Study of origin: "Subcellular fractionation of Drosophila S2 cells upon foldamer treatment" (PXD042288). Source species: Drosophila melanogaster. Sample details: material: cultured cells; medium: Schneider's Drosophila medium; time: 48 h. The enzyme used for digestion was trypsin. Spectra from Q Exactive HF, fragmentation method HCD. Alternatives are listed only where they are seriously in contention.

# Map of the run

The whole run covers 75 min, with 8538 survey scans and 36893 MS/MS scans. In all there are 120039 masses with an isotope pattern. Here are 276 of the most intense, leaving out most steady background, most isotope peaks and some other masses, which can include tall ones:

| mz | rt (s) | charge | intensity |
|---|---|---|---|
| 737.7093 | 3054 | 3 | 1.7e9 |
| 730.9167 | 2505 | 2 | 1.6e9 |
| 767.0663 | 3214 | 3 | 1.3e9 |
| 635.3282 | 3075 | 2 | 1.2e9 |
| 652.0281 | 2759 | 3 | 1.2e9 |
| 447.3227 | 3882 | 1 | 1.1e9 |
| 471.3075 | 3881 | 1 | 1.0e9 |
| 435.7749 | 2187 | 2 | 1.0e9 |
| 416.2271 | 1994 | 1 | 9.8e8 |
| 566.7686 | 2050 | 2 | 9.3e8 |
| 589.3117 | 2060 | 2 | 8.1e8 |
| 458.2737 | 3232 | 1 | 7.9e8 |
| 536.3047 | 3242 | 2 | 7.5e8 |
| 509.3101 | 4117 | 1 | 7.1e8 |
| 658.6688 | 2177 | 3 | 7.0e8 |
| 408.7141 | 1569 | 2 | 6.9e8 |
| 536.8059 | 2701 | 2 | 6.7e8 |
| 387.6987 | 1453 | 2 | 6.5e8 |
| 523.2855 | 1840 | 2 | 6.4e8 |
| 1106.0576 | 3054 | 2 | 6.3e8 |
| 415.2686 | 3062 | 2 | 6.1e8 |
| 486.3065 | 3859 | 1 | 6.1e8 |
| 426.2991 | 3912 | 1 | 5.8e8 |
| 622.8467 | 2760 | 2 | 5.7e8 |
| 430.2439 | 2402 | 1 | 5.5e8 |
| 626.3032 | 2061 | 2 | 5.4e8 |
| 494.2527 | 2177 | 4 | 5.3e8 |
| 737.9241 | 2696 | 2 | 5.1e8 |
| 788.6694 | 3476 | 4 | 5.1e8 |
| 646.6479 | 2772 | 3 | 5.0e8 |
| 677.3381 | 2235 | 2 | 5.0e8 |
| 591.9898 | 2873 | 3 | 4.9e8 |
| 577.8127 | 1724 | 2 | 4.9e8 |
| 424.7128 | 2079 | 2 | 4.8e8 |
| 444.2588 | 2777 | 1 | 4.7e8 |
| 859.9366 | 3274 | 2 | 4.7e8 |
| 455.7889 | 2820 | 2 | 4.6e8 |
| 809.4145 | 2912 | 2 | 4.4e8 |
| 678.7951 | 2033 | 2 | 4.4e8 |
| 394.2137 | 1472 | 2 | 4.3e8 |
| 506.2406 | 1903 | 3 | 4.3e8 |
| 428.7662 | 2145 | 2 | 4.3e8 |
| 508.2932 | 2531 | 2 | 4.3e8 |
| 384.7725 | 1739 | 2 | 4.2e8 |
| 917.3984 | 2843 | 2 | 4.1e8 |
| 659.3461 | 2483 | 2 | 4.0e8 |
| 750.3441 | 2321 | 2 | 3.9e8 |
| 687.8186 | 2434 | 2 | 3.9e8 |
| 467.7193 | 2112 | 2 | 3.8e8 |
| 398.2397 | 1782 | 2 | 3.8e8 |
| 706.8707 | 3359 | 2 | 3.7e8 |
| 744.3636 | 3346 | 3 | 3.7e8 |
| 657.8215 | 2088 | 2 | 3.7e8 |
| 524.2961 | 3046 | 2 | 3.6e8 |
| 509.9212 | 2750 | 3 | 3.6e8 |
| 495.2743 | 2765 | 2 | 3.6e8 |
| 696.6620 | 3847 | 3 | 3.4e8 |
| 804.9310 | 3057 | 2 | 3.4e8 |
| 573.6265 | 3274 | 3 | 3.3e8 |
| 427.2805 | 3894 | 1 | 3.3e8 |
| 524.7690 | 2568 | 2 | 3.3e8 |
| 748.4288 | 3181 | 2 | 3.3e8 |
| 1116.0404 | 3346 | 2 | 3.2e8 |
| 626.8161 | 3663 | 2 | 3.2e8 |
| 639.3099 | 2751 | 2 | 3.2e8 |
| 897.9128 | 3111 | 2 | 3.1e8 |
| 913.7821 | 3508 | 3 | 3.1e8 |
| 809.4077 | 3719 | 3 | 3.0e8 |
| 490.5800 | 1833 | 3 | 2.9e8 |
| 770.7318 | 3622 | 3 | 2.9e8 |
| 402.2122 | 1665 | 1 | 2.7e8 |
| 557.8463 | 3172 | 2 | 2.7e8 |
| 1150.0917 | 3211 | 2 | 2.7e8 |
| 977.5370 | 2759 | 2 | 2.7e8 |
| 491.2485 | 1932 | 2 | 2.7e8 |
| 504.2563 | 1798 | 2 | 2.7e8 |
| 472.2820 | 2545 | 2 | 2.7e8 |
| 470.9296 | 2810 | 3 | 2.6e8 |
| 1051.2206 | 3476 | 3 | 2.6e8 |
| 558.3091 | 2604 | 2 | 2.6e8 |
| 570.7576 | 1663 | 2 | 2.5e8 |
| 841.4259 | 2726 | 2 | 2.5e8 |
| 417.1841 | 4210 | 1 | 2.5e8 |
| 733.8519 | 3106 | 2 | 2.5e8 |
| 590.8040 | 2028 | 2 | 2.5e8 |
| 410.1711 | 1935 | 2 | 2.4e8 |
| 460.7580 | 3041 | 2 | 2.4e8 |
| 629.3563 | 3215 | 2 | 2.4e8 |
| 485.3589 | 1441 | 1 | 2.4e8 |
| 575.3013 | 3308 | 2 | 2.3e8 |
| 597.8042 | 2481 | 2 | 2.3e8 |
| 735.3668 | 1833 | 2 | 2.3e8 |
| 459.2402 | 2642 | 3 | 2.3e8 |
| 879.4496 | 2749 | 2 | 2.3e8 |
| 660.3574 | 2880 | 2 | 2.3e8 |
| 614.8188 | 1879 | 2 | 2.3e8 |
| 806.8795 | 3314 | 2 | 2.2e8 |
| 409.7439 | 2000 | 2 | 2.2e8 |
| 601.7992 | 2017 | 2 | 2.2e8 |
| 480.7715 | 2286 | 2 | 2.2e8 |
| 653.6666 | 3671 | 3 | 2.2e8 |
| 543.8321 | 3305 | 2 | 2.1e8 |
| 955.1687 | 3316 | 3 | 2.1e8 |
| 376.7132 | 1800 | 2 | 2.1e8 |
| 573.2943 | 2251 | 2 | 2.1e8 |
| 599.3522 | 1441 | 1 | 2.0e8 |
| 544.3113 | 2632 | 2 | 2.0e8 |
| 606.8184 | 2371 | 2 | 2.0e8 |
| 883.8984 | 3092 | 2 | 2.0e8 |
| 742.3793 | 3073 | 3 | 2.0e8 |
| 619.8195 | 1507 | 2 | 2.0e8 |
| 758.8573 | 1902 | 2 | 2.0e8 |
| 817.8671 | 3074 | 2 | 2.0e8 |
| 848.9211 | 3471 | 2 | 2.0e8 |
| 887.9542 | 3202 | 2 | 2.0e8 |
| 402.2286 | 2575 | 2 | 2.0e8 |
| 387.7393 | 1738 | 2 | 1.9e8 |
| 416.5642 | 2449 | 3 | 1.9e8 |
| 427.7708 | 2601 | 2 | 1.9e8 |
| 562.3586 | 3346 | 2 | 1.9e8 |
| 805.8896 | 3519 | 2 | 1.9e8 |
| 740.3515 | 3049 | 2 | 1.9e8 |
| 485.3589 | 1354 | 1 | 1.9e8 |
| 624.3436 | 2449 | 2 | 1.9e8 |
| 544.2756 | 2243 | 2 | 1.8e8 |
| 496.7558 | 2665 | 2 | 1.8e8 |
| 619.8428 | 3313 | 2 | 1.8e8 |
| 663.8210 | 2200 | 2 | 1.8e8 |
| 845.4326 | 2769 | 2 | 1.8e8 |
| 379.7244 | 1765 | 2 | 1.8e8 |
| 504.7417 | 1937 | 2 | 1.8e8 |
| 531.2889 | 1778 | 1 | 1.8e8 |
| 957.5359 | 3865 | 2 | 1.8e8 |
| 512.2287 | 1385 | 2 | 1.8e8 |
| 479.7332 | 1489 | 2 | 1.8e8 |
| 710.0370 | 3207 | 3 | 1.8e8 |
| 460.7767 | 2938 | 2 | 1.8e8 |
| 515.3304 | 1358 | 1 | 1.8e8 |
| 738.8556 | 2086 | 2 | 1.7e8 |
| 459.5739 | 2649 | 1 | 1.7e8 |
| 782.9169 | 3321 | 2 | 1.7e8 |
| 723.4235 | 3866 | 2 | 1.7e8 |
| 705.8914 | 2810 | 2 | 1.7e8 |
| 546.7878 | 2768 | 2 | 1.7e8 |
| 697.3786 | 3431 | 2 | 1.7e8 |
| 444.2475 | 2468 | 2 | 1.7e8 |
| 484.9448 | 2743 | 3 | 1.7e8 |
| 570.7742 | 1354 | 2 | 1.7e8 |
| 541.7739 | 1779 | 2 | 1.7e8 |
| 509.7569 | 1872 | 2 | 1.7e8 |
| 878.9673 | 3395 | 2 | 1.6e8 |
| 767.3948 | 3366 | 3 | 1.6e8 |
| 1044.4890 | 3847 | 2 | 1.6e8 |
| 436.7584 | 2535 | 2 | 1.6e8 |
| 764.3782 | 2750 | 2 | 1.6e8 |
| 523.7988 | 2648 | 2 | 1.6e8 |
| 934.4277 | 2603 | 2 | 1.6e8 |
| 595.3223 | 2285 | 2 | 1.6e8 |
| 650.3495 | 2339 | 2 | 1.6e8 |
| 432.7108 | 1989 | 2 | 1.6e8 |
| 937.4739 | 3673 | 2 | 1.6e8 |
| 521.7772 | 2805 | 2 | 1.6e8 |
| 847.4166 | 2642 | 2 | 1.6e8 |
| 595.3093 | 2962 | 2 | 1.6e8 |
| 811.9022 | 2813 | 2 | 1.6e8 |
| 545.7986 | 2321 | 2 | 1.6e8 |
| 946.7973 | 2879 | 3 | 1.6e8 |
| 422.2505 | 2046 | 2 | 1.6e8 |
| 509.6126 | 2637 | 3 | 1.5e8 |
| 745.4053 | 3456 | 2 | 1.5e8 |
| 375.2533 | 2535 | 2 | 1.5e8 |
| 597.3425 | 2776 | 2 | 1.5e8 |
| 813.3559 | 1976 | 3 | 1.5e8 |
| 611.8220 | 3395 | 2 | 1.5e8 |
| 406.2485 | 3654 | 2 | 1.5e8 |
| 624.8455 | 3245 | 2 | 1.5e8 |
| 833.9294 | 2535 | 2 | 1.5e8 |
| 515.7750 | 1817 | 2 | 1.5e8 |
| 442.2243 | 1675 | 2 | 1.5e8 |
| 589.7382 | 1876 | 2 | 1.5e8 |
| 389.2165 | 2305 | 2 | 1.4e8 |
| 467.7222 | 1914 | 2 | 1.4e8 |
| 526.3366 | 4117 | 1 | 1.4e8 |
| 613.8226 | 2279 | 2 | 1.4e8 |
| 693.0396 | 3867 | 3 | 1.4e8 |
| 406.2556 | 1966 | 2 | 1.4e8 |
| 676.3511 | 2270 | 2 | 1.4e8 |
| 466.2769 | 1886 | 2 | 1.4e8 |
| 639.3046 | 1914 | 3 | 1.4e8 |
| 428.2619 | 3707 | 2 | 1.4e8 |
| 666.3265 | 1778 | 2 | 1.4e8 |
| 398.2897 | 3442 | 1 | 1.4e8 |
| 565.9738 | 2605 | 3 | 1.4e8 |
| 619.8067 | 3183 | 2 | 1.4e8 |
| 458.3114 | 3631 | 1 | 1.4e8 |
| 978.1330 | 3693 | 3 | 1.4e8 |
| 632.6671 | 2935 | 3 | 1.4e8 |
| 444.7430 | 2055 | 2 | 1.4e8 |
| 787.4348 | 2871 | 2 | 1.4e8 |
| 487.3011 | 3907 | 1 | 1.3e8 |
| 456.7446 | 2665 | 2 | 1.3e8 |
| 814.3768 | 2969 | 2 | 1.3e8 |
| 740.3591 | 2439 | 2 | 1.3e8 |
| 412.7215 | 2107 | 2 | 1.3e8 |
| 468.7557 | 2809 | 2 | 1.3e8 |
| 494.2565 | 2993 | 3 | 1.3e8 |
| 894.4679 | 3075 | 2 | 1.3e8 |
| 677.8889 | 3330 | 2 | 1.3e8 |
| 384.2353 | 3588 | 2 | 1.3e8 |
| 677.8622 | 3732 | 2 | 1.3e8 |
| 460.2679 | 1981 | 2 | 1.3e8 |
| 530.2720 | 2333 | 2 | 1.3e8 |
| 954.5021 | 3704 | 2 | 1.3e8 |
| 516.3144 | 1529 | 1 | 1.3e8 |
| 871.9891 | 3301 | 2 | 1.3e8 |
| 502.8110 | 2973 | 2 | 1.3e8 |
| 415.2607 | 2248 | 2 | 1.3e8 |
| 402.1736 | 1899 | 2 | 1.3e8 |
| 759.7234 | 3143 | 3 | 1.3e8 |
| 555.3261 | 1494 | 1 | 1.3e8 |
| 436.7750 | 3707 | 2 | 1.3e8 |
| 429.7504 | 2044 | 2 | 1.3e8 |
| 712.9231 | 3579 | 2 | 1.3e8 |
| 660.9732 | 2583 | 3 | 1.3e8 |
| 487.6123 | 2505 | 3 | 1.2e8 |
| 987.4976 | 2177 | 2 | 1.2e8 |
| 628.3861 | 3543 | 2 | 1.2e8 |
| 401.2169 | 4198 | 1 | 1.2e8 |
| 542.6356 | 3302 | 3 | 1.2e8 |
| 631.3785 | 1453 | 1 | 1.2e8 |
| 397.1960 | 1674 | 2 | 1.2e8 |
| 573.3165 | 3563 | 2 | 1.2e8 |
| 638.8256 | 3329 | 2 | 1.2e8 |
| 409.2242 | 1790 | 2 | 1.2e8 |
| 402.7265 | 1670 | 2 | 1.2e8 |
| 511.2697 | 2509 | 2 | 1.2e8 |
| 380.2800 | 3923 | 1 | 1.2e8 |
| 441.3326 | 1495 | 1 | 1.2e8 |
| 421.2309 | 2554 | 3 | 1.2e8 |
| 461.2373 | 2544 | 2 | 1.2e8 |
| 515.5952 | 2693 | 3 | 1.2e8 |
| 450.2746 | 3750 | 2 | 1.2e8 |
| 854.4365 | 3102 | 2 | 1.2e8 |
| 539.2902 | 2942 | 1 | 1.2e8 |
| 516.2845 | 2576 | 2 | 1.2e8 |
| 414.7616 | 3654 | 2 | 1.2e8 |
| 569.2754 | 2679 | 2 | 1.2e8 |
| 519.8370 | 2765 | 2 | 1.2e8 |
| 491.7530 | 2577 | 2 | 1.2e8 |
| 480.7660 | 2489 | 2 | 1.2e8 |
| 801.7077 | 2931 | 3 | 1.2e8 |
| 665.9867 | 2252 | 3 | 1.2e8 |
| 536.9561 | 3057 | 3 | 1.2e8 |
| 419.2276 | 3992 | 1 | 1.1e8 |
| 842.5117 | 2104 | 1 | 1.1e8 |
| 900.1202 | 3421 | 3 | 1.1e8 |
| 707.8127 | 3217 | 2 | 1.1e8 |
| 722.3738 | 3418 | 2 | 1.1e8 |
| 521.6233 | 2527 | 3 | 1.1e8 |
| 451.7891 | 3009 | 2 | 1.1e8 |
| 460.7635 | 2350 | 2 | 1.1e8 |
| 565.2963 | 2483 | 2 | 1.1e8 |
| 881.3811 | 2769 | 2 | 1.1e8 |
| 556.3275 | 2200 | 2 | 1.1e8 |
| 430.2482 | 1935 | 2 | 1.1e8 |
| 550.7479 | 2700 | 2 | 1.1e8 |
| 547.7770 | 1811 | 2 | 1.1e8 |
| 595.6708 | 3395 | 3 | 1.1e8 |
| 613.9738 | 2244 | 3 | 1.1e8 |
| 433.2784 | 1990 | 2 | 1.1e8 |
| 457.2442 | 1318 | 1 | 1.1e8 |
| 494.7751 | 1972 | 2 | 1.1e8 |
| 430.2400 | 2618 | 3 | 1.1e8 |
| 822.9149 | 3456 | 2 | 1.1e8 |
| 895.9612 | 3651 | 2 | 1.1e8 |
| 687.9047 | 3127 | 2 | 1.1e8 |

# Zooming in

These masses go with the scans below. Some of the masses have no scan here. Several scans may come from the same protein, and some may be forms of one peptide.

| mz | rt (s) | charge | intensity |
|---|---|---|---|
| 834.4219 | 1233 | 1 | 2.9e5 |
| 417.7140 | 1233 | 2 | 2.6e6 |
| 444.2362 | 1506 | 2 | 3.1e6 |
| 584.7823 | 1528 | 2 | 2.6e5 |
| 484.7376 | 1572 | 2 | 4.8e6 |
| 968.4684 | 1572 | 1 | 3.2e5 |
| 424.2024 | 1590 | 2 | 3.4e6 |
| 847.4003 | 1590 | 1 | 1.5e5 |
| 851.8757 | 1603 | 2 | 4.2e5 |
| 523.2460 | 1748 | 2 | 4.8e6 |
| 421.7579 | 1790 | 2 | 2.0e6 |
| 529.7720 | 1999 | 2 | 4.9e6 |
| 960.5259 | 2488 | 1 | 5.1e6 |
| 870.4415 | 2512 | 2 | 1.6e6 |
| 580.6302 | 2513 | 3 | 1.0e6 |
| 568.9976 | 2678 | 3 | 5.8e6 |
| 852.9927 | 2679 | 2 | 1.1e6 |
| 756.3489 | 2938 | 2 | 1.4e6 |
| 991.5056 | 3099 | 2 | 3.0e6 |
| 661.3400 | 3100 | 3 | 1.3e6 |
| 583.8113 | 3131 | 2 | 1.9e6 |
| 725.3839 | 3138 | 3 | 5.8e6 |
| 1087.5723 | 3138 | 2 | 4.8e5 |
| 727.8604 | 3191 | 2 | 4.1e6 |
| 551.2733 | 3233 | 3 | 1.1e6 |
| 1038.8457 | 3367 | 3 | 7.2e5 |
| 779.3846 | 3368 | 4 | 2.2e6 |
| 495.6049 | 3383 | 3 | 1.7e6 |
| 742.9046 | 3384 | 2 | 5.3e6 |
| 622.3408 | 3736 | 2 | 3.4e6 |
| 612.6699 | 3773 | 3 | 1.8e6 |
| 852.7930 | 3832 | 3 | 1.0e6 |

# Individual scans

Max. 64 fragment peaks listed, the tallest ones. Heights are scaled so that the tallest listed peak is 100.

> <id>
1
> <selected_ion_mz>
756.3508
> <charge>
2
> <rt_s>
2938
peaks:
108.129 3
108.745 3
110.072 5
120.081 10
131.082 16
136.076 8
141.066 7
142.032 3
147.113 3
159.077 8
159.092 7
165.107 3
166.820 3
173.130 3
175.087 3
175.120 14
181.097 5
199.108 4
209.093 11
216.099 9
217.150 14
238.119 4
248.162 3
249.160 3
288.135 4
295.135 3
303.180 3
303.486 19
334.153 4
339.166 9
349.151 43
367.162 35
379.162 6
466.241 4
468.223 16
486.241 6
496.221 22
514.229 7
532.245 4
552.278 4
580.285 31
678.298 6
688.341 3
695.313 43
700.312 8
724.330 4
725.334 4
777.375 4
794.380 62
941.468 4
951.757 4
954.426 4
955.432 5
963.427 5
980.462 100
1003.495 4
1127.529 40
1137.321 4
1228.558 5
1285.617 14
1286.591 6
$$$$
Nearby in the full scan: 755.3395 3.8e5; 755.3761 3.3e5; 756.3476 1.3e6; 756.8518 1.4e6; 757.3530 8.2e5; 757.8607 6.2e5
Peak labels: 175.120 [y1 +R], 303.180 [y2 +Q], 466.241 [y3 +Y], 580.285 [y4 +N], 695.313 [y5 +D], 794.380 [y6 +V], 980.462 [y7 +W], 1127.529 [y8 +F], 532.245 [b5], 963.427 [y7-NH3], 209.093 [b2-H2O], 367.162 [b4-H2O], 514.229 [b5-H2O], 700.312 [b6-H2O], 199.108 [a2], 131.082 [int. GT-CO], 141.066 [int. GT-H2O], 159.077 [int. GT], 120.081 [imm(F)], 136.076 [imm(Y)], 159.092 [imm(W)]
ID: EPGTFWVDNYQR (99%)

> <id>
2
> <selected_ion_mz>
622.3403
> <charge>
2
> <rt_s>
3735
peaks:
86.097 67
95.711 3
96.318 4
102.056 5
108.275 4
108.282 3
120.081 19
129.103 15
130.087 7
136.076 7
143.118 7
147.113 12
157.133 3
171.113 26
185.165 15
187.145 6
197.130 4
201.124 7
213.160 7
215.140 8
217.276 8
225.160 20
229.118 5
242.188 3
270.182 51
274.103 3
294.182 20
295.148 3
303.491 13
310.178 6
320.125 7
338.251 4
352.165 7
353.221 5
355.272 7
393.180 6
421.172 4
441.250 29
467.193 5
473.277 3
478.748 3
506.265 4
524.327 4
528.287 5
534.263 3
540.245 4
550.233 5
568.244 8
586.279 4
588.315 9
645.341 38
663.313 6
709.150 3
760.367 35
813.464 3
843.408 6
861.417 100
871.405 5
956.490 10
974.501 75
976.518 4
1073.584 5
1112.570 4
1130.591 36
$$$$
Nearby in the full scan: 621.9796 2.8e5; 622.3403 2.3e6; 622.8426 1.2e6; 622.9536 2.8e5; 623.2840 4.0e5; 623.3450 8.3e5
Peak labels: 147.113 [y1 +K], 294.182 [y2 +F], 441.250 [y3 +F], 588.315 [y4 +F], 645.341 [y5 +G], 760.367 [y6 +D], 861.417 [y7 +T], 974.501 [y8 +L], 1130.591 [y10 +GV], 171.113 [b2 +LG], 270.182 [b3 +V], 129.103 [y1-H2O], 130.087 [y1-NH3], 843.408 [y7-H2O], 956.490 [y8-H2O], 478.748 [y8-H2O++], 528.287 [y9-H2O++], 1112.570 [y10-H2O], 143.118 [a2], 242.188 [a3], 185.165 [int. VL-CO], 187.145 [int. LT-CO], 197.130 [int. LT-H2O], 213.160 [int. VL], 215.140 [int. LT], 274.103 [int. TDG], 320.125 [int. DGF], 352.165 [int. GFF], 421.172 [int. TDGF], 467.193 [int. DGFF], 86.097 [imm(L/I)], 120.081 [imm(F)]
ID: LGVLTDGFFFK (99%)

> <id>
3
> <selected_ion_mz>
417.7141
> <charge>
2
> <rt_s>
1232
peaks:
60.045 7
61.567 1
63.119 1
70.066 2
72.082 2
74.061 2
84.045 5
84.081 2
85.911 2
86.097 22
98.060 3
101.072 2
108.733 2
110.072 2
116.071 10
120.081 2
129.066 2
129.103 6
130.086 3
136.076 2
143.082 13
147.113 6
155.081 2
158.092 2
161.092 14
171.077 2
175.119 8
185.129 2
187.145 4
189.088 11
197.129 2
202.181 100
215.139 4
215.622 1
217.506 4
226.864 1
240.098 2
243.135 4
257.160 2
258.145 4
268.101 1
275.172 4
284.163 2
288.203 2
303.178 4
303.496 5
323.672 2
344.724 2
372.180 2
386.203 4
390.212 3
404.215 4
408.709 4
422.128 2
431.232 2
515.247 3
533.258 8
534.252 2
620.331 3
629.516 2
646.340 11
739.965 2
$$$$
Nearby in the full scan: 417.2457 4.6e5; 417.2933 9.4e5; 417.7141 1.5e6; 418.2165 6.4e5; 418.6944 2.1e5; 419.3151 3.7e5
Peak labels: 147.113 [y1 +K], 275.172 [y2 +Q], 404.215 [y3 +E], 533.258 [y4 +E], 646.340 [y5 +L], 323.672 [y5++], 189.088 [b2 +ST], 129.103 [y1-H2O], 130.086 [y1-NH3], 257.160 [y2-H2O], 258.145 [y2-NH3], 386.203 [y3-H2O], 515.247 [y4-H2O], 171.077 [b2-H2O], 284.163 [b3-H2O], 60.045 [a1], 161.092 [a2], 408.709 [parent-H2O++], 372.180 [int. LEE], 74.061 [imm(T)], 84.045 [imm(E-H2O)], 84.081 [imm(K-NH3)], 86.097 [imm(L/I)], 101.072 [imm(Q)]
ID: STLEEQK (99%)

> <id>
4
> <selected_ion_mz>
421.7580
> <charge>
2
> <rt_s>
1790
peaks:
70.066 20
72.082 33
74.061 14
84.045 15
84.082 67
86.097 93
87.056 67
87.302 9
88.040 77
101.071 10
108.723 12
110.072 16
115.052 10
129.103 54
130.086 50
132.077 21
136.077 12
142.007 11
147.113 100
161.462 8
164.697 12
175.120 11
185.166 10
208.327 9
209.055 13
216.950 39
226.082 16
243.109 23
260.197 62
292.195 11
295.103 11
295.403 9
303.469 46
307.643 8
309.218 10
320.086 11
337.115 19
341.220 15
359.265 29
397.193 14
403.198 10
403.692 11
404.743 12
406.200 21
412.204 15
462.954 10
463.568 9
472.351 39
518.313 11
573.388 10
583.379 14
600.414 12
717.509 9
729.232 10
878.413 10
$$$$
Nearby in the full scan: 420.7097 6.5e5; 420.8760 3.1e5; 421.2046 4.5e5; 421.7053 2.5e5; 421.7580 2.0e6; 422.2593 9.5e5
Peak labels: 147.113 [y1 +K], 260.197 [y2 +I], 359.265 [y3 +V], 472.351 [y4 +L], 600.414 [y5 +Q], 243.109 [b2 +NQ], 129.103 [y1-H2O], 130.086 [y1-NH3], 583.379 [y5-NH3], 292.195 [y5-NH3++], 226.082 [b2-NH3], 87.056 [a1], 341.220 [int. QLV], 72.082 [imm(V)], 84.045 [imm(Q-NH3)], 84.082 [imm(K-NH3)], 86.097 [imm(L/I)], 101.071 [imm(Q)]
ID: NQQLVIK (99%)

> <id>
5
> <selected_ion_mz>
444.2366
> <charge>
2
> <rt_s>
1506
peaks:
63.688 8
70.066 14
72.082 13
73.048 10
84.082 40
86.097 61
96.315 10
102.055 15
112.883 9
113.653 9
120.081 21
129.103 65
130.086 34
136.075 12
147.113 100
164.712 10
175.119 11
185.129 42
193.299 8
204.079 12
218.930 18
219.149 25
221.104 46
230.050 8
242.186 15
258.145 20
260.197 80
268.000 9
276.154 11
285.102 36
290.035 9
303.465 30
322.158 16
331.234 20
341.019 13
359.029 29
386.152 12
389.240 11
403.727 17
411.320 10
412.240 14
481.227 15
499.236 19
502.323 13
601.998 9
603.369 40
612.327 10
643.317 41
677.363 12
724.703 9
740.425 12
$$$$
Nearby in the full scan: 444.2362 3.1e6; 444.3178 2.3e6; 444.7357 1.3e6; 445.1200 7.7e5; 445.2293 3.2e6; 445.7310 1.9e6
Peak labels: 147.113 [y1 +K], 276.154 [y2 +E], 389.240 [y3 +L], 502.323 [y4 +L], 603.369 [y5 +T], 740.425 [y6 +H], 285.102 [b2 +M[+15.9949]H], 386.152 [b3 +T], 499.236 [b4 +L], 612.327 [b5 +L], 129.103 [y1-H2O], 130.086 [y1-NH3], 258.145 [y2-H2O], 221.104 [b2-CH4SO], 481.227 [b4-H2O], 677.363 [b6-CH4SO], 412.240 [parent-CH4SO++], 84.082 [imm(K-NH3)], 86.097 [imm(L/I)], 102.055 [imm(E)]
ID: M[+15.9949]HTLLEK (99%)

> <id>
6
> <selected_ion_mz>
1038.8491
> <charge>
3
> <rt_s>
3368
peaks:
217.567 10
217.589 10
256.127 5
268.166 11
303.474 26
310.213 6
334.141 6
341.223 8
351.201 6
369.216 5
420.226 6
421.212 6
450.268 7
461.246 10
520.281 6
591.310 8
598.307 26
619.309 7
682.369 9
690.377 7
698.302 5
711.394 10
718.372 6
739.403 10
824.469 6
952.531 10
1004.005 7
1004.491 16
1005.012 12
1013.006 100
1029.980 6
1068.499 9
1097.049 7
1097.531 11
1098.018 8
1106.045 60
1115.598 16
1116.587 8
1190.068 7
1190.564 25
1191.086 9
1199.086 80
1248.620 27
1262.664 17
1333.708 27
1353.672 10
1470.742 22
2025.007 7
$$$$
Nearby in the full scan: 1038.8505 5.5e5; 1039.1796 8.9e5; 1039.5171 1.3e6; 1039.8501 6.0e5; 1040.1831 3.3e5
Peak labels: 461.246 [y4], 598.307 [y5 +H], 711.394 [y6 +I], 824.469 [y7 +L], 952.531 [y8 +Q], 1115.598 [y9 +Y], 1262.664 [y10 +F], 1333.708 [y11 +A], 1470.742 [y12 +H], 2025.007 [y18], 1013.006 [y18++], 1106.045 [y20++ +GE], 1199.086 [y21++ +W], 1248.620 [y22++ +V], 1353.672 [y24++ +PI], 619.309 [b6], 718.372 [b7 +V], 1004.005 [y18-H2O++], 1004.491 [y18-NH3++], 1097.049 [y20-H2O++], 1097.531 [y20-NH3++], 1190.068 [y21-H2O++], 1190.564 [y21-NH3++], 334.141 [b3-H2O], 591.310 [a6], 256.127 [int. TGP], 268.166 [int. GPI], 310.213 [int. PIV], 369.216 [int. TGPI]
ID: YSTGPIVWGEPGTNGQHAFYQLIHQGTR (99%)

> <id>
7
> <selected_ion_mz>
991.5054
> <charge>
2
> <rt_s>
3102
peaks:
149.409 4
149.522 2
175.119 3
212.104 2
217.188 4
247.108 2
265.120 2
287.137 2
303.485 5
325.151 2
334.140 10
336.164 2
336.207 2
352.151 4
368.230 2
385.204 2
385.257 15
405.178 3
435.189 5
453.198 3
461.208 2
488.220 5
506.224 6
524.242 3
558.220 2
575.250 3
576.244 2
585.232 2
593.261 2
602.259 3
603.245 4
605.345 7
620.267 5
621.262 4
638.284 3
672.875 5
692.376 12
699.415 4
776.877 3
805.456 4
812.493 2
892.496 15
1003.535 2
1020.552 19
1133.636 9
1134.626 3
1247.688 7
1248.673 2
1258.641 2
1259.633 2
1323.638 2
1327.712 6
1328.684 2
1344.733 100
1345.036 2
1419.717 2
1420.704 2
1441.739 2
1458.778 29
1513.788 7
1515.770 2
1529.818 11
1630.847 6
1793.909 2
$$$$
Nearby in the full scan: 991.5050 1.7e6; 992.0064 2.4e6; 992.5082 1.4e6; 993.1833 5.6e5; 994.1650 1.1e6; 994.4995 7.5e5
Peak labels: 175.119 [y1 +R], 385.257 [y3 +PL], 605.345 [y5 +GY], 692.376 [y6 +S], 805.456 [y7 +L], 892.496 [y8 +S], 1020.552 [y9 +Q], 1133.636 [y10 +L], 1247.688 [y11 +N], 1344.733 [y12 +P], 672.875 [y12++], 1458.778 [y13 +N], 1529.818 [y14 +A], 1630.847 [y15 +T], 1793.909 [y16 +Y], 352.151 [b3 +TSY], 453.198 [b4 +T], 524.242 [b5 +A], 638.284 [b6 +N], 368.230 [y3-NH3], 1003.535 [y9-NH3], 1327.712 [y12-NH3], 1441.739 [y13-NH3], 334.140 [b3-H2O], 435.189 [b4-H2O], 506.224 [b5-H2O], 620.267 [b6-H2O], 621.262 [b6-NH3], 212.104 [int. NP], 247.108 [int. YT-H2O], 265.120 [int. YT], 287.137 [int. TAN], 405.178 [int. SGYP]
ID: TSYTANPNLQSLSGYPLR (99%)

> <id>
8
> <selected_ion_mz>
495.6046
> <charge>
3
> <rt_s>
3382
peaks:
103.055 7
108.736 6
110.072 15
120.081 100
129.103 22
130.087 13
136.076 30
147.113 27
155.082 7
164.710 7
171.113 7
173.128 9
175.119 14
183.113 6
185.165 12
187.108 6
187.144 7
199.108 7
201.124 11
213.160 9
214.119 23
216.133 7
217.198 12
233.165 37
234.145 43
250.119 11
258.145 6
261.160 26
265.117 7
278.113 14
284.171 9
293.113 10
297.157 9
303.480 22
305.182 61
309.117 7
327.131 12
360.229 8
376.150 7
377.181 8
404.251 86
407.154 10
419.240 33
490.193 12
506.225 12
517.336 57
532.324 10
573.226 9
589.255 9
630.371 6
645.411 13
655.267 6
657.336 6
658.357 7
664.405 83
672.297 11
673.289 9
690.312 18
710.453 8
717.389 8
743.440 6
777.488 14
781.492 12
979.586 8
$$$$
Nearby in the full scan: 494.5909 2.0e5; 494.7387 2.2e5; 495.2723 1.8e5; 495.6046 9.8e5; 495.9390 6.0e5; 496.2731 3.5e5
Peak labels: 147.113 [y1 +K], 234.145 [y2 +S], 305.182 [y3 +A], 404.251 [y4 +V], 517.336 [y5 +I], 664.405 [y6 +F], 777.488 [y7 +L], 979.586 [y9 +TT], 214.119 [b2 +VN], 377.181 [b3 +Y], 506.225 [b4 +E], 129.103 [y1-H2O], 130.087 [y1-NH3], 216.133 [y2-H2O], 690.312 [b6-H2O], 171.113 [int. VA], 185.165 [int. IV-CO], 213.160 [int. IV], 233.165 [int. LF-CO], 250.119 [int. NY-CO], 258.145 [int. VAS], 261.160 [int. LF], 265.117 [int. YE-CO], 278.113 [int. NY], 293.113 [int. YE], 360.229 [int. FIV], 407.154 [int. NYE], 120.081 [imm(F)], 136.076 [imm(Y)]
ID: VNYETTLFIVASK (99%)

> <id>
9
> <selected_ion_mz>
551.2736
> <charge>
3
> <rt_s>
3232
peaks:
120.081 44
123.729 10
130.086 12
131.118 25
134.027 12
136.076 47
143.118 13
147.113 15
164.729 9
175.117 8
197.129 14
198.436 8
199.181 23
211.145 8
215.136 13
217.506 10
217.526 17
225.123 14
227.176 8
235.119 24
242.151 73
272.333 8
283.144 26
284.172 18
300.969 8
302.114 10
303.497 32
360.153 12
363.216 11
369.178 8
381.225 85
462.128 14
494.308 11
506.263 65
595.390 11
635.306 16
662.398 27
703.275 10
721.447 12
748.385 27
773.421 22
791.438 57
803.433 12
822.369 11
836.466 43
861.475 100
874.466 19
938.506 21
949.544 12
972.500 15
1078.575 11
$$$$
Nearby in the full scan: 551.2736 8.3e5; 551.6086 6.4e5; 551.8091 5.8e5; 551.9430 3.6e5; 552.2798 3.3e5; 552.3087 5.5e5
Peak labels: 147.113 [y1 +K], 284.172 [y2 +H], 381.225 [y3 +P], 494.308 [y4 +L], 721.447 [y6 +NL], 836.466 [y7 +D], 949.544 [y8 +L], 1078.575 [y9 +E], 242.151 [b3 +AGL], 703.275 [b7], 130.086 [y1-NH3], 363.216 [y3-H2O], 462.128 [int. C[+58.0055]GNE]
ID: AGLC[+58.0055]GNELDNLLPHK (90%)
Probably mixed in: LQLLEPFDK (2+, m/z 551.81): 506.263 [y4], 635.306 [y5], 748.385 [y6], 861.475 [y7]

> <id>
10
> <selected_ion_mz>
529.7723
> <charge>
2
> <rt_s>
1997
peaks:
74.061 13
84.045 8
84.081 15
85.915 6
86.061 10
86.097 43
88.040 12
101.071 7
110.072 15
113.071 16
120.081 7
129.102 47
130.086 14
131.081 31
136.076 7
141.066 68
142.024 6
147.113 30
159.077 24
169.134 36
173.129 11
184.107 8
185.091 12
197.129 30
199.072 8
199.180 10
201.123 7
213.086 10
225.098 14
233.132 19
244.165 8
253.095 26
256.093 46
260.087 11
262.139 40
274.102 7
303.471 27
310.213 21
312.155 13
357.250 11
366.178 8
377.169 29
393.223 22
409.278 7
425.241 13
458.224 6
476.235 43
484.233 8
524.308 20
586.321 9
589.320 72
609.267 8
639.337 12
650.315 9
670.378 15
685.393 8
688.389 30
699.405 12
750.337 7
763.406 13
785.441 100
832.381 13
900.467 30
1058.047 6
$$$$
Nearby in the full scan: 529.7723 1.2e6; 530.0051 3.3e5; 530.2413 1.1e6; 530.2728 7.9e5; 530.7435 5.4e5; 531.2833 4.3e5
Peak labels: 147.113 [y1 +K], 262.139 [y2 +D], 377.169 [y3 +D], 476.235 [y4 +V], 589.320 [y5 +L], 688.389 [y6 +V], 785.441 [y7 +P], 393.223 [y7++], 900.467 [y8 +D], 159.077 [b2 +GT], 274.102 [b3 +D], 129.102 [y1-H2O], 130.086 [y1-NH3], 458.224 [y4-H2O], 670.378 [y6-H2O], 141.066 [b2-H2O], 256.093 [b3-H2O], 131.081 [a2], 169.134 [int. PV-CO], 185.091 [int. DP-CO], 197.129 [int. PV], 213.086 [int. DP], 310.213 [int. PVL], 312.155 [int. DPV], 409.278 [int. PVLV], 425.241 [int. DPVL], 524.308 [int. PVLVD], 639.337 [int. PVLVDD], 74.061 [imm(T)], 84.081 [imm(K-NH3)], 86.097 [imm(L/I)], 88.040 [imm(D)]
ID: GTDPVLVDDK (99%)

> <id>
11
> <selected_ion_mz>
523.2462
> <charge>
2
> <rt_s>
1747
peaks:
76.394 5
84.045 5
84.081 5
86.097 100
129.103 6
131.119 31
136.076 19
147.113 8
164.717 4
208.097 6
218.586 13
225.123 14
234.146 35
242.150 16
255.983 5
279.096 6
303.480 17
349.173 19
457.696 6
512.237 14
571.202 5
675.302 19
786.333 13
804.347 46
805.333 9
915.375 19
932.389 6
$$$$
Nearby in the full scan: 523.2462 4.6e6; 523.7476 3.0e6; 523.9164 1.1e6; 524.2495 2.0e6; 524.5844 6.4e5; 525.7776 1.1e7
Peak labels: 147.113 [y1 +K], 234.146 [y2 +S], 349.173 [y3 +D], 512.237 [y4 +Y], 675.302 [y5 +Y], 804.347 [y6 +E], 242.150 [b2 +LQ], 129.103 [y1-H2O], 786.333 [y6-H2O], 915.375 [y7-NH3], 457.696 [y7-H2O++], 225.123 [b2-NH3], 279.096 [int. YD], 571.202 [int. EYYD], 84.045 [imm(E-H2O)], 84.081 [imm(K-NH3)], 86.097 [imm(L/I)], 136.076 [imm(Y)]
ID: LQEYYDSK (99%)

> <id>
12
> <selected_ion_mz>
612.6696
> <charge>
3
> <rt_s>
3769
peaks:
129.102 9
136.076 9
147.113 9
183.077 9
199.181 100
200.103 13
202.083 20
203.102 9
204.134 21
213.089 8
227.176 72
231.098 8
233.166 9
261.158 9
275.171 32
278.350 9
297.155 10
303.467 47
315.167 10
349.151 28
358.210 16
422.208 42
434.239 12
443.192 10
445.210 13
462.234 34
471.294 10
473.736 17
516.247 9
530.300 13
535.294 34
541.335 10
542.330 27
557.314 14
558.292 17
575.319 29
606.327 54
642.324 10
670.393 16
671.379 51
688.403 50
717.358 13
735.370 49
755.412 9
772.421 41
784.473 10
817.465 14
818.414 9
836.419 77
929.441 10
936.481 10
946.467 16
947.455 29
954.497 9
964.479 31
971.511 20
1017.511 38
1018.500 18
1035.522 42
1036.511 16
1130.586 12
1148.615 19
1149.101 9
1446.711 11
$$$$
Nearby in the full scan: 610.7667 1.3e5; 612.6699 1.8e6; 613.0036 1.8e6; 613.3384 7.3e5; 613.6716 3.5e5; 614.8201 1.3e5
Peak labels: 147.113 [y1 +K], 204.134 [y2 +G], 275.171 [y3 +A], 422.208 [y4 +M[+15.9949]], 535.294 [y5 +L], 606.327 [y6 +A], 735.370 [y7 +E], 836.419 [y8 +T], 964.479 [y9 +Q], 1035.522 [y10 +A], 227.176 [b2 +IL], 541.335 [b5 +LSN], 688.403 [b6 +F], 129.102 [y1-H2O], 358.210 [y4-CH4SO], 471.294 [y5-CH4SO], 542.330 [y6-CH4SO], 717.358 [y7-H2O], 772.421 [y8-CH4SO], 818.414 [y8-H2O], 946.467 [y9-H2O], 947.455 [y9-NH3], 473.736 [y9-H2O++], 971.511 [y10-CH4SO], 1017.511 [y10-H2O], 1018.500 [y10-NH3], 1130.586 [y11-H2O], 670.393 [b6-H2O], 671.379 [b6-NH3], 199.181 [a2], 200.103 [int. AQ], 202.083 [int. SN], 203.102 [int. TE-CO], 213.089 [int. TE-H2O], 231.098 [int. TE], 233.166 [int. FL-CO], 261.158 [int. FL], 297.155 [int. LSN-H2O], 315.167 [int. LSN], 349.151 [int. SNF], 462.234 [int. LSNF]
ID: ILLSNFLAQTEALM[+15.9949]AGK (99%)

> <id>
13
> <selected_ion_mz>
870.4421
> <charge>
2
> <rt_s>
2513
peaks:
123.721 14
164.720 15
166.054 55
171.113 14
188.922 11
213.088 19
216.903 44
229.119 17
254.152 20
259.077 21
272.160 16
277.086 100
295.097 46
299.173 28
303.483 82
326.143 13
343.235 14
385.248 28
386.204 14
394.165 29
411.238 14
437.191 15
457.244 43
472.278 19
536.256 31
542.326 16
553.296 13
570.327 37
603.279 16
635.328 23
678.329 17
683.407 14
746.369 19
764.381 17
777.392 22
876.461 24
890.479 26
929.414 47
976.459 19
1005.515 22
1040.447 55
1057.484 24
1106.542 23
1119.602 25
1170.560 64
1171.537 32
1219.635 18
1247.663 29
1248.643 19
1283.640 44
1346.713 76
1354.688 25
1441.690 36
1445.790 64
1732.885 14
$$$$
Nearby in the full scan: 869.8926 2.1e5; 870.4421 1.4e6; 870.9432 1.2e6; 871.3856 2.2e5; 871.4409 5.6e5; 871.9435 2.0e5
Peak labels: 166.054 [y1 +M[+15.9949]], 295.097 [y2 +E], 394.165 [y3 +V], 929.414 [y8], 1057.484 [y9 +Q], 1170.560 [y10 +L], 1283.640 [y11 +L], 1354.688 [y12 +A], 1441.690 [y13 +S], 171.113 [b2 +LG], 299.173 [b3 +Q], 386.204 [b4 +S], 457.244 [b5 +A], 570.327 [b6 +L], 683.407 [b7 +L], 1119.602 [b11], 1247.663 [b12 +Q], 1346.713 [b13 +V], 1445.790 [b14 +V], 277.086 [y2-H2O], 603.279 [y5-H2O], 1040.447 [y9-NH3], 553.296 [b6-NH3], 229.119 [int. VE], 254.152 [int. SAL-H2O], 272.160 [int. SAL], 385.248 [int. SALL], 437.191 [int. QGNH]
ID: LGQSALLQGNHQVVEM[+15.9949] (99%)

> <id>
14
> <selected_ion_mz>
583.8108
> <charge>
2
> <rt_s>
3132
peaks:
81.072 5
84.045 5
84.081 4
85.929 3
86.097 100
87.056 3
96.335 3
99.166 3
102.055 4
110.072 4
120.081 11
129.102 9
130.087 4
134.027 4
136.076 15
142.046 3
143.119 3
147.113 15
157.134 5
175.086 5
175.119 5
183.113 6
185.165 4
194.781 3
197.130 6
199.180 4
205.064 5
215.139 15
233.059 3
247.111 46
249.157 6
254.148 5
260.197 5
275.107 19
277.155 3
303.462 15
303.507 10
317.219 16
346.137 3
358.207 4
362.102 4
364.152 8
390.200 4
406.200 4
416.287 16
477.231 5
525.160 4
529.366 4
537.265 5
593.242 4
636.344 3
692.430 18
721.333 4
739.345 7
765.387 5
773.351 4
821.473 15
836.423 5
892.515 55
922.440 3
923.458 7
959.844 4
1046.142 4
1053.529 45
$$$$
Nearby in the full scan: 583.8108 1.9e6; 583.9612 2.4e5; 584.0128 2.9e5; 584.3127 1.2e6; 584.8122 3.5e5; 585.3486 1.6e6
Peak labels: 147.113 [y1 +K], 260.197 [y2 +L], 317.219 [y3 +G], 416.287 [y4 +V], 529.366 [y5 +I], 692.430 [y6 +Y], 821.473 [y7 +E], 892.515 [y8 +A], 1053.529 [y9 +C[+58.0055]], 275.107 [b2 +IC[+58.0055]], 129.102 [y1-H2O], 130.087 [y1-NH3], 247.111 [a2], 205.064 [int. C[+58.0055]A-CO], 233.059 [int. C[+58.0055]A], 249.157 [int. YI-CO], 277.155 [int. YI], 346.137 [int. AEY-H2O], 362.102 [int. C[+58.0055]AE], 364.152 [int. AEY], 406.200 [int. EYI], 477.231 [int. AEYI], 84.045 [imm(E-H2O)], 84.081 [imm(K-NH3)], 86.097 [imm(L/I)], 102.055 [imm(E)], 136.076 [imm(Y)]
ID: IC[+58.0055]AEYIVGLK (90%)

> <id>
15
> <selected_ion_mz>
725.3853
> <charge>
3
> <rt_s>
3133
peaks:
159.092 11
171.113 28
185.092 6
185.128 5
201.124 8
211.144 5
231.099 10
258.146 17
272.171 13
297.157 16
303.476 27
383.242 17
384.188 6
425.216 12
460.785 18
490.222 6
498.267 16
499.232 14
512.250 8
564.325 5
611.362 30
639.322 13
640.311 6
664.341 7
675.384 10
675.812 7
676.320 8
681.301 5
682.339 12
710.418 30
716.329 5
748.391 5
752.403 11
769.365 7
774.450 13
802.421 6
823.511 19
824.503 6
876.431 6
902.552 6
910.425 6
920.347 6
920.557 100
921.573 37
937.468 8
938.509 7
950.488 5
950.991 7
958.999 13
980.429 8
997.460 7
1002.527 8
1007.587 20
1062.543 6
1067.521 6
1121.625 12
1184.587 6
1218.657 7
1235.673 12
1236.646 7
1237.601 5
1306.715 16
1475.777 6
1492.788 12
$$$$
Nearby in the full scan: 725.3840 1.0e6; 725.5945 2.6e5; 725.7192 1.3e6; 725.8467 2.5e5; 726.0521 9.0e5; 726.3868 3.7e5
Peak labels: 383.242 [y3 +HVK], 498.267 [y4 +D], 611.362 [y5 +L], 710.418 [y6 +V], 823.511 [y7 +L], 920.557 [y8 +P], 460.785 [y8++], 1007.587 [y9 +S], 1121.625 [y10 +N], 1235.673 [y11 +N], 1306.715 [y12 +A], 1492.788 [y13 +W], 958.999 [y17++], 1002.527 [y18++ +S], 171.113 [b2 +GL], 258.146 [b3 +S], 902.552 [y8-H2O], 1218.657 [y11-NH3], 1475.777 [y13-NH3], 802.421 [y14-NH3++], 950.488 [y17-NH3++], 664.341 [b7-H2O], 185.092 [int. SP], 201.124 [int. LS], 211.144 [int. PL], 297.157 [int. PAQ], 384.188 [int. SPAQ], 425.216 [int. PAQQ], 675.384 [int. PLVLDH], 159.092 [imm(W)], 950.991 [y17-NH3++ 13C]
ID: GLSPAQQWANNSPLVLDHVK (99%)

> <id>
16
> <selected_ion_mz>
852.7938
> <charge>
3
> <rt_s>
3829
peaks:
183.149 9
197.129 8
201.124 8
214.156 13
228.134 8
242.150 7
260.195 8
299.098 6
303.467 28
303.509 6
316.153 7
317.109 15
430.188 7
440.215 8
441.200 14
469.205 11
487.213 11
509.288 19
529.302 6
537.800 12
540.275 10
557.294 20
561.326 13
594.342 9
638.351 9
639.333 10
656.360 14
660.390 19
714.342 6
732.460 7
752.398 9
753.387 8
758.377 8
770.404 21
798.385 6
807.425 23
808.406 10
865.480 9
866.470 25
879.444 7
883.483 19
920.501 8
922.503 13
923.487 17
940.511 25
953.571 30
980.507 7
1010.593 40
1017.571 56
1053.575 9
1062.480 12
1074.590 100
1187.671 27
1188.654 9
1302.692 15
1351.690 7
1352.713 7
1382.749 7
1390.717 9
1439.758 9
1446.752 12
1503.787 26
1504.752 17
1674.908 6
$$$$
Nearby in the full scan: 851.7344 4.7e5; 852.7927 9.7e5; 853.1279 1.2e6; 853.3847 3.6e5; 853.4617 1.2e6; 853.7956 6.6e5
Peak labels: 260.195 [y2 +LK], 561.326 [y5 +TEA], 660.390 [y6 +V], 807.425 [y7 +M[+15.9949]], 920.501 [y8 +L], 1017.571 [y9 +P], 509.288 [y9++], 1074.590 [y10 +G], 537.800 [y10++], 1187.671 [y11 +L], 594.342 [y11++], 1302.692 [y12 +D], 1446.752 [y14 +GS], 1503.787 [y15 +G], 752.398 [y15++], 242.150 [b2 +QI], 557.294 [b5 +TDV], 656.360 [b6 +V], 770.404 [b7 +N], 883.483 [b8 +I], 940.511 [b9 +G], 1053.575 [b10 +I], 953.571 [y9-CH4SO], 1010.593 [y10-CH4SO], 1382.749 [y14-CH4SO], 440.215 [b4-H2O], 441.200 [b4-NH3], 540.275 [b5-NH3], 638.351 [b6-H2O], 639.333 [b6-NH3], 753.387 [b7-NH3], 865.480 [b8-H2O], 866.470 [b8-NH3], 922.503 [b9-H2O], 923.487 [b9-NH3], 1351.690 [b14-H2O], 214.156 [a2], 529.302 [a5], 201.124 [int. VT], 228.134 [int. NI], 316.153 [int. TDV], 317.109 [int. GGSD]
ID: QITDVVNIGIGGSDLGPLM[+15.9949]VTEALK (99%)

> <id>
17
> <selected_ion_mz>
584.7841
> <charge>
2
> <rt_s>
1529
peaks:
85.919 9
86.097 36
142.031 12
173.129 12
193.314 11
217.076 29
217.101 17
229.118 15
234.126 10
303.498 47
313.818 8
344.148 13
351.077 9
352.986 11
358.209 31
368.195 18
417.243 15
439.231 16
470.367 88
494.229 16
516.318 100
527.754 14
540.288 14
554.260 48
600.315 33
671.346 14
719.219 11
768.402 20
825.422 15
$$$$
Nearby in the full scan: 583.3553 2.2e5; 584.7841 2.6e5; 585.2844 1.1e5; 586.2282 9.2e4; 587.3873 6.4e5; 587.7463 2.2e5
Peak labels: 358.209 [y3 +NPK], 600.315 [y7], 671.346 [y8 +A], 768.402 [y9 +P], 825.422 [y10 +G], 229.118 [b2 +LD], 344.148 [b3 +D], 86.097 [imm(L/I)]
ID: LDDGPAGAGGNPK (99%)

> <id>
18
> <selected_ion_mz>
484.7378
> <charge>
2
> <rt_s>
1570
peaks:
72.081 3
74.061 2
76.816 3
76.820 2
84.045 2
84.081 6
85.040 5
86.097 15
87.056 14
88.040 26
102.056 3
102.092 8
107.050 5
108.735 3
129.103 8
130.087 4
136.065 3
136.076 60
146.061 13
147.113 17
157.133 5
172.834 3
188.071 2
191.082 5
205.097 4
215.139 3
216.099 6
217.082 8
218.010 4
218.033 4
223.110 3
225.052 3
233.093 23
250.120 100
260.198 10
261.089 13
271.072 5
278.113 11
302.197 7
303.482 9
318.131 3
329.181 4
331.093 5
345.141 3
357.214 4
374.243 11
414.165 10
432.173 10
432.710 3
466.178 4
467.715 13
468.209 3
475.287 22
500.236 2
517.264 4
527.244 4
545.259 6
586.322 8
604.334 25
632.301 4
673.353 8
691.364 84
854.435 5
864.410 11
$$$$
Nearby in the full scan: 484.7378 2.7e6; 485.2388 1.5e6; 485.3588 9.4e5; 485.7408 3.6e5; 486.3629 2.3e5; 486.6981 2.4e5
Peak labels: 147.113 [y1 +K], 260.198 [y2 +I], 374.243 [y3 +N], 475.287 [y4 +T], 604.334 [y5 +E], 691.364 [y6 +S], 854.435 [y7 +Y], 278.113 [b2 +NY], 129.103 [y1-H2O], 130.087 [y1-NH3], 357.214 [y3-NH3], 586.322 [y5-H2O], 673.353 [y6-H2O], 261.089 [b2-NH3], 87.056 [a1], 250.120 [a2], 216.099 [int. TN], 217.082 [int. SE], 318.131 [int. SET], 329.181 [int. TNI], 345.141 [int. ETN], 432.173 [int. SETN], 74.061 [imm(T)], 84.045 [imm(E-H2O)], 84.081 [imm(K-NH3)], 86.097 [imm(L/I)], 102.056 [imm(E)], 136.076 [imm(Y)]
ID: NYSETNIK (99%)

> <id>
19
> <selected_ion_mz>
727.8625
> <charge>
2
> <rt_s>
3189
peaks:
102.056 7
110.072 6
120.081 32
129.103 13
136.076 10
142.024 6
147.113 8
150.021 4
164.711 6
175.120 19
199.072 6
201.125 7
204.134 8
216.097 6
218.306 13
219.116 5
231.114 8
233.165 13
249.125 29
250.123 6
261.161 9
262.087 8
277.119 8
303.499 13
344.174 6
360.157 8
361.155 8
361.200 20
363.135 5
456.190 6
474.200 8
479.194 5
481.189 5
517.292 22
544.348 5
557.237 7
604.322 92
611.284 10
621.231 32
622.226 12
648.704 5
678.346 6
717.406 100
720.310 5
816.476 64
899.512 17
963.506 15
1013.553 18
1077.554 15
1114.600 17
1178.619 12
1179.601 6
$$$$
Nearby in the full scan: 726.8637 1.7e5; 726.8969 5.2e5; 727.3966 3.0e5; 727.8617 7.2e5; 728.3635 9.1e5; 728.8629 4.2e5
Peak labels: 175.120 [y1 +R], 361.200 [y2 +W], 517.292 [y4 +GV], 604.322 [y5 +S], 717.406 [y6 +I], 816.476 [y7 +V], 963.506 [y8 +M[+15.9949]], 1077.554 [y9 +N], 277.119 [b2 +EF], 344.174 [y2-NH3], 899.512 [y8-CH4SO], 1013.553 [y9-CH4SO], 1114.600 [y10-CH4SO], 360.157 [b3-H2O], 474.200 [b4-H2O], 621.231 [b5-H2O], 622.226 [b5-NH3], 720.310 [b6-H2O], 102.056 [a1], 249.125 [a2], 201.125 [int. IS], 216.097 [int. TN], 262.087 [int. NM[+15.9949]], 361.155 [int. NM[+15.9949]V], 363.135 [int. TNM[+15.9949]], 120.081 [imm(F)]
ID: EFTNM[+15.9949]VISGVWR (99%)

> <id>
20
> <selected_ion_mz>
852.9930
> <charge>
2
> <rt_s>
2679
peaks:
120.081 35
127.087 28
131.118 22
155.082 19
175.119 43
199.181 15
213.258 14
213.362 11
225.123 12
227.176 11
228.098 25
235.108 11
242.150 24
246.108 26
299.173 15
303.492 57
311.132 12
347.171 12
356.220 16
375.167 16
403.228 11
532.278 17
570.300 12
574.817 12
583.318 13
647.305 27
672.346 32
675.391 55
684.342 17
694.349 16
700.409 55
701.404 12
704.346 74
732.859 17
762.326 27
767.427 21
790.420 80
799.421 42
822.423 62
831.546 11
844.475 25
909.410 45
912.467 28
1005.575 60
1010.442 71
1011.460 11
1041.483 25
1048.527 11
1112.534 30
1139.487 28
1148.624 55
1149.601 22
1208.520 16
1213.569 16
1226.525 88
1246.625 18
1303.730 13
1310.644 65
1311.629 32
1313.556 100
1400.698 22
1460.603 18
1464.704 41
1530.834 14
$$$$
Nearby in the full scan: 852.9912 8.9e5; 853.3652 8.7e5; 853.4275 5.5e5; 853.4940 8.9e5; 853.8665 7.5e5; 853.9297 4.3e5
Peak labels: 175.119 [y1 +R], 700.409 [y6], 583.318 [y10++], 675.391 [y12++ +LA], 227.176 [b2 +LL], 356.220 [b3 +E], 1005.575 [b9], 1303.730 [b12 +VAQ], 1530.834 [b14 +QV], 1148.624 [y10-NH3], 574.817 [y10-NH3++], 199.181 [a2], 844.475 [parent-NH3++], 299.173 [int. VAQ]
ID: LLELAPRPDVAQQVR (90%)
Probably mixed in: SGTFSSETFDDEVER (2+, m/z 853.36): 246.108 [b3], 403.228 [y3], 762.326 [y6], 1010.442 [y8], 1139.487 [y9], 1313.556 [y11]

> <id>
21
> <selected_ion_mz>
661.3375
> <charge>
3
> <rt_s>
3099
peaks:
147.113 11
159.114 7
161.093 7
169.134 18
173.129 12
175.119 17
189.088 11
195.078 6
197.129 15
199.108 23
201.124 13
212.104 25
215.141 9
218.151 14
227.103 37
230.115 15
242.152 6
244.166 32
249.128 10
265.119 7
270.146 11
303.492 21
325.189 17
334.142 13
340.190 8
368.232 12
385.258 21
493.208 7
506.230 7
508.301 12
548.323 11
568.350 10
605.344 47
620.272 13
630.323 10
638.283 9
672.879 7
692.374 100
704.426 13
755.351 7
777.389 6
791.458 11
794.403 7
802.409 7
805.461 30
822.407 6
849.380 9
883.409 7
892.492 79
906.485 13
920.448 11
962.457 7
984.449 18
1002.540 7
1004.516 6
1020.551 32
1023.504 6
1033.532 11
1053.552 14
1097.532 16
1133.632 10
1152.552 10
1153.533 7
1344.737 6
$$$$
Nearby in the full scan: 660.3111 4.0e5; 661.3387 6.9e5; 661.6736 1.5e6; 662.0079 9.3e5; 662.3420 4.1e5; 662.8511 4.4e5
The same neutral mass as scan 7, at another charge and at about the same time. The peaks in common include that scan's y5, y6, y7, y8, y9, y10, y12 and y12++.
Peak labels: 175.119 [y1 +R], 385.258 [y3 +PL], 548.323 [y4 +Y], 605.344 [y5 +G], 692.374 [y6 +S], 805.461 [y7 +L], 892.492 [y8 +S], 1020.551 [y9 +Q], 1133.632 [y10 +L], 1344.737 [y12 +PN], 672.879 [y12++], 189.088 [b2 +TS], 638.283 [b6], 849.380 [b8 +PN], 962.457 [b9 +L], 368.232 [y3-NH3], 1002.540 [y9-H2O], 334.142 [b3-H2O], 506.230 [b5-H2O], 620.272 [b6-H2O], 161.093 [a2], 173.129 [int. SL-CO], 201.124 [int. SL], 212.104 [int. NP], 242.152 [int. LQ], 265.119 [int. YT], 325.189 [int. PNL]
ID: TSYTANPNLQSLSGYPLR (99%)

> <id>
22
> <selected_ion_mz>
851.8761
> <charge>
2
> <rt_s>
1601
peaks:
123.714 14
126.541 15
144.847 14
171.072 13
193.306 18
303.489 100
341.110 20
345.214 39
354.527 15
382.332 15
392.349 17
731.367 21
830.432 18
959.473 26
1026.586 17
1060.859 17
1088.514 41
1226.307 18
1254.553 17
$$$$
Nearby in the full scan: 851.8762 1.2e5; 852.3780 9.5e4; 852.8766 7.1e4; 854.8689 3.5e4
Peak labels: 345.214 [y3 +PTK], 731.367 [y6 +QEE], 830.432 [y7 +V], 959.473 [y8 +E], 1088.514 [y9 +E], 341.110 [b3-H2O]
ID: ENDQQEEVQEEPTK (90%)

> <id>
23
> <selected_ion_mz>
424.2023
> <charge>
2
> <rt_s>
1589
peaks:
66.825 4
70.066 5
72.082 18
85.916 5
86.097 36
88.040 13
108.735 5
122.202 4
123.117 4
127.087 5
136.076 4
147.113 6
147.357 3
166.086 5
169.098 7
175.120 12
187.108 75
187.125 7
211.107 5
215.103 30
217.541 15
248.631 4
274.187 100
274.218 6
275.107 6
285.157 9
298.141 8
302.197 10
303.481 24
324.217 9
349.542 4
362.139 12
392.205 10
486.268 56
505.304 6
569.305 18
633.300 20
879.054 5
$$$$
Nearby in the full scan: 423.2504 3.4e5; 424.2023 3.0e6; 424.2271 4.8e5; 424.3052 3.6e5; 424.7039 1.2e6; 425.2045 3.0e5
Peak labels: 175.120 [y1 +R], 274.187 [y2 +V], 486.268 [y4 +PD], 633.300 [y5 +M[+15.9949]], 215.103 [b2 +DV], 362.139 [b3 +M[+15.9949]], 569.305 [y5-CH4SO], 298.141 [b3-CH4SO], 88.040 [a1], 187.108 [a2], 392.205 [parent-CH4SO++], 70.066 [imm(P)], 72.082 [imm(V)]
ID: DVM[+15.9949]PDVR (98%)

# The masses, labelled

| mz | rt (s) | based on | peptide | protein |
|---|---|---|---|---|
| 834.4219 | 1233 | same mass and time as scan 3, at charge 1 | STLEEQK | alphaCOP |
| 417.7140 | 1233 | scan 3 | STLEEQK | alphaCOP |
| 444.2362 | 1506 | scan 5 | M[+15.9949]HTLLEK | alphaCOP |
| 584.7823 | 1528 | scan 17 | LDDGPAGAGGNPK | GM14292p (Q9W4J4) |
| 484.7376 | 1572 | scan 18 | NYSETNIK | alphaCOP |
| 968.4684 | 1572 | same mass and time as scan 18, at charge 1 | NYSETNIK | alphaCOP |
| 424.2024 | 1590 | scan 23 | DVM[+15.9949]PDVR | Pgi |
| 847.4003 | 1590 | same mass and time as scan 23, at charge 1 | DVM[+15.9949]PDVR | Pgi |
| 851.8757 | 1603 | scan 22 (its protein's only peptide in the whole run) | ENDQQEEVQEEPTK | HP1D3csd (rests on one peptide) |
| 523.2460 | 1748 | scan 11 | LQEYYDSK | Pgi |
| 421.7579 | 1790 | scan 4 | NQQLVIK | alphaCOP |
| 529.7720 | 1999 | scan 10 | GTDPVLVDDK | Pgi |
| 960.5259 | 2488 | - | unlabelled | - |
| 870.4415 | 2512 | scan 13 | LGQSALLQGNHQVVEM[+15.9949] | alphaCOP |
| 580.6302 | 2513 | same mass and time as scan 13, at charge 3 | LGQSALLQGNHQVVEM[+15.9949] | alphaCOP |
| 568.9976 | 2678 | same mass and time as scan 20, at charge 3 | LLELAPRPDVAQQVR | alphaCOP |
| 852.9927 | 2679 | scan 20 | LLELAPRPDVAQQVR | alphaCOP |
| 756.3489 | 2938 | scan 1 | EPGTFWVDNYQR | Rrp40 |
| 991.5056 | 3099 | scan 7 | TSYTANPNLQSLSGYPLR | alphaCOP |
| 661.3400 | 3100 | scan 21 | TSYTANPNLQSLSGYPLR | alphaCOP |
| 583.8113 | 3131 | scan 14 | IC[+58.0055]AEYIVGLK | alphaCOP |
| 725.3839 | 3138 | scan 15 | GLSPAQQWANNSPLVLDHVK | alphaCOP |
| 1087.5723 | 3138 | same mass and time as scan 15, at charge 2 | GLSPAQQWANNSPLVLDHVK | alphaCOP |
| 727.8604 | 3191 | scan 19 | EFTNM[+15.9949]VISGVWR | Pgi |
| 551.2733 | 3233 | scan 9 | AGLC[+58.0055]GNELDNLLPHK | Pgi |
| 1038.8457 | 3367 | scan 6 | YSTGPIVWGEPGTNGQHAFYQLIHQGTR | Pgi |
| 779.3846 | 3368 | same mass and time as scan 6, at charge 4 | YSTGPIVWGEPGTNGQHAFYQLIHQGTR | Pgi |
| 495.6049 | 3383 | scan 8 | VNYETTLFIVASK | Pgi |
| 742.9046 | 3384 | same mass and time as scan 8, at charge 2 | VNYETTLFIVASK | Pgi |
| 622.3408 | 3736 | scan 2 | LGVLTDGFFFK | Rrp40 |
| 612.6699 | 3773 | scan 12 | ILLSNFLAQTEALM[+15.9949]AGK | Pgi |
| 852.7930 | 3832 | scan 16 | QITDVVNIGIGGSDLGPLM[+15.9949]VTEALK | Pgi |

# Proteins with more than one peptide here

- Scans 1 and 2: 2 peptides of Exosome complex component RRP40 (Rrp40, Q8IPX7). These scans cover residues 51-62 and 145-155 of its 232 residues.
- Scans 3, 4, 5, 7, 13, 14, 15, 18, 20 and 21: 9 peptides of Coatomer subunit alpha (alphaCOP, Q9W0B8). These scans cover residues 40-46, 432-438, 676-691, 923-942, 978-1003, 1066-1075, 1086-1092 and 1138-1152 of its 1234 residues.
- Scans 6, 8, 9, 10, 11, 12, 16, 19 and 23: 9 peptides of Glucose-6-phosphate isomerase (Pgi, P52029). These scans cover residues 17-24, 112-128, 136-147, 153-177, 203-215, 377-404, 428-444 and 456-470 of its 558 residues.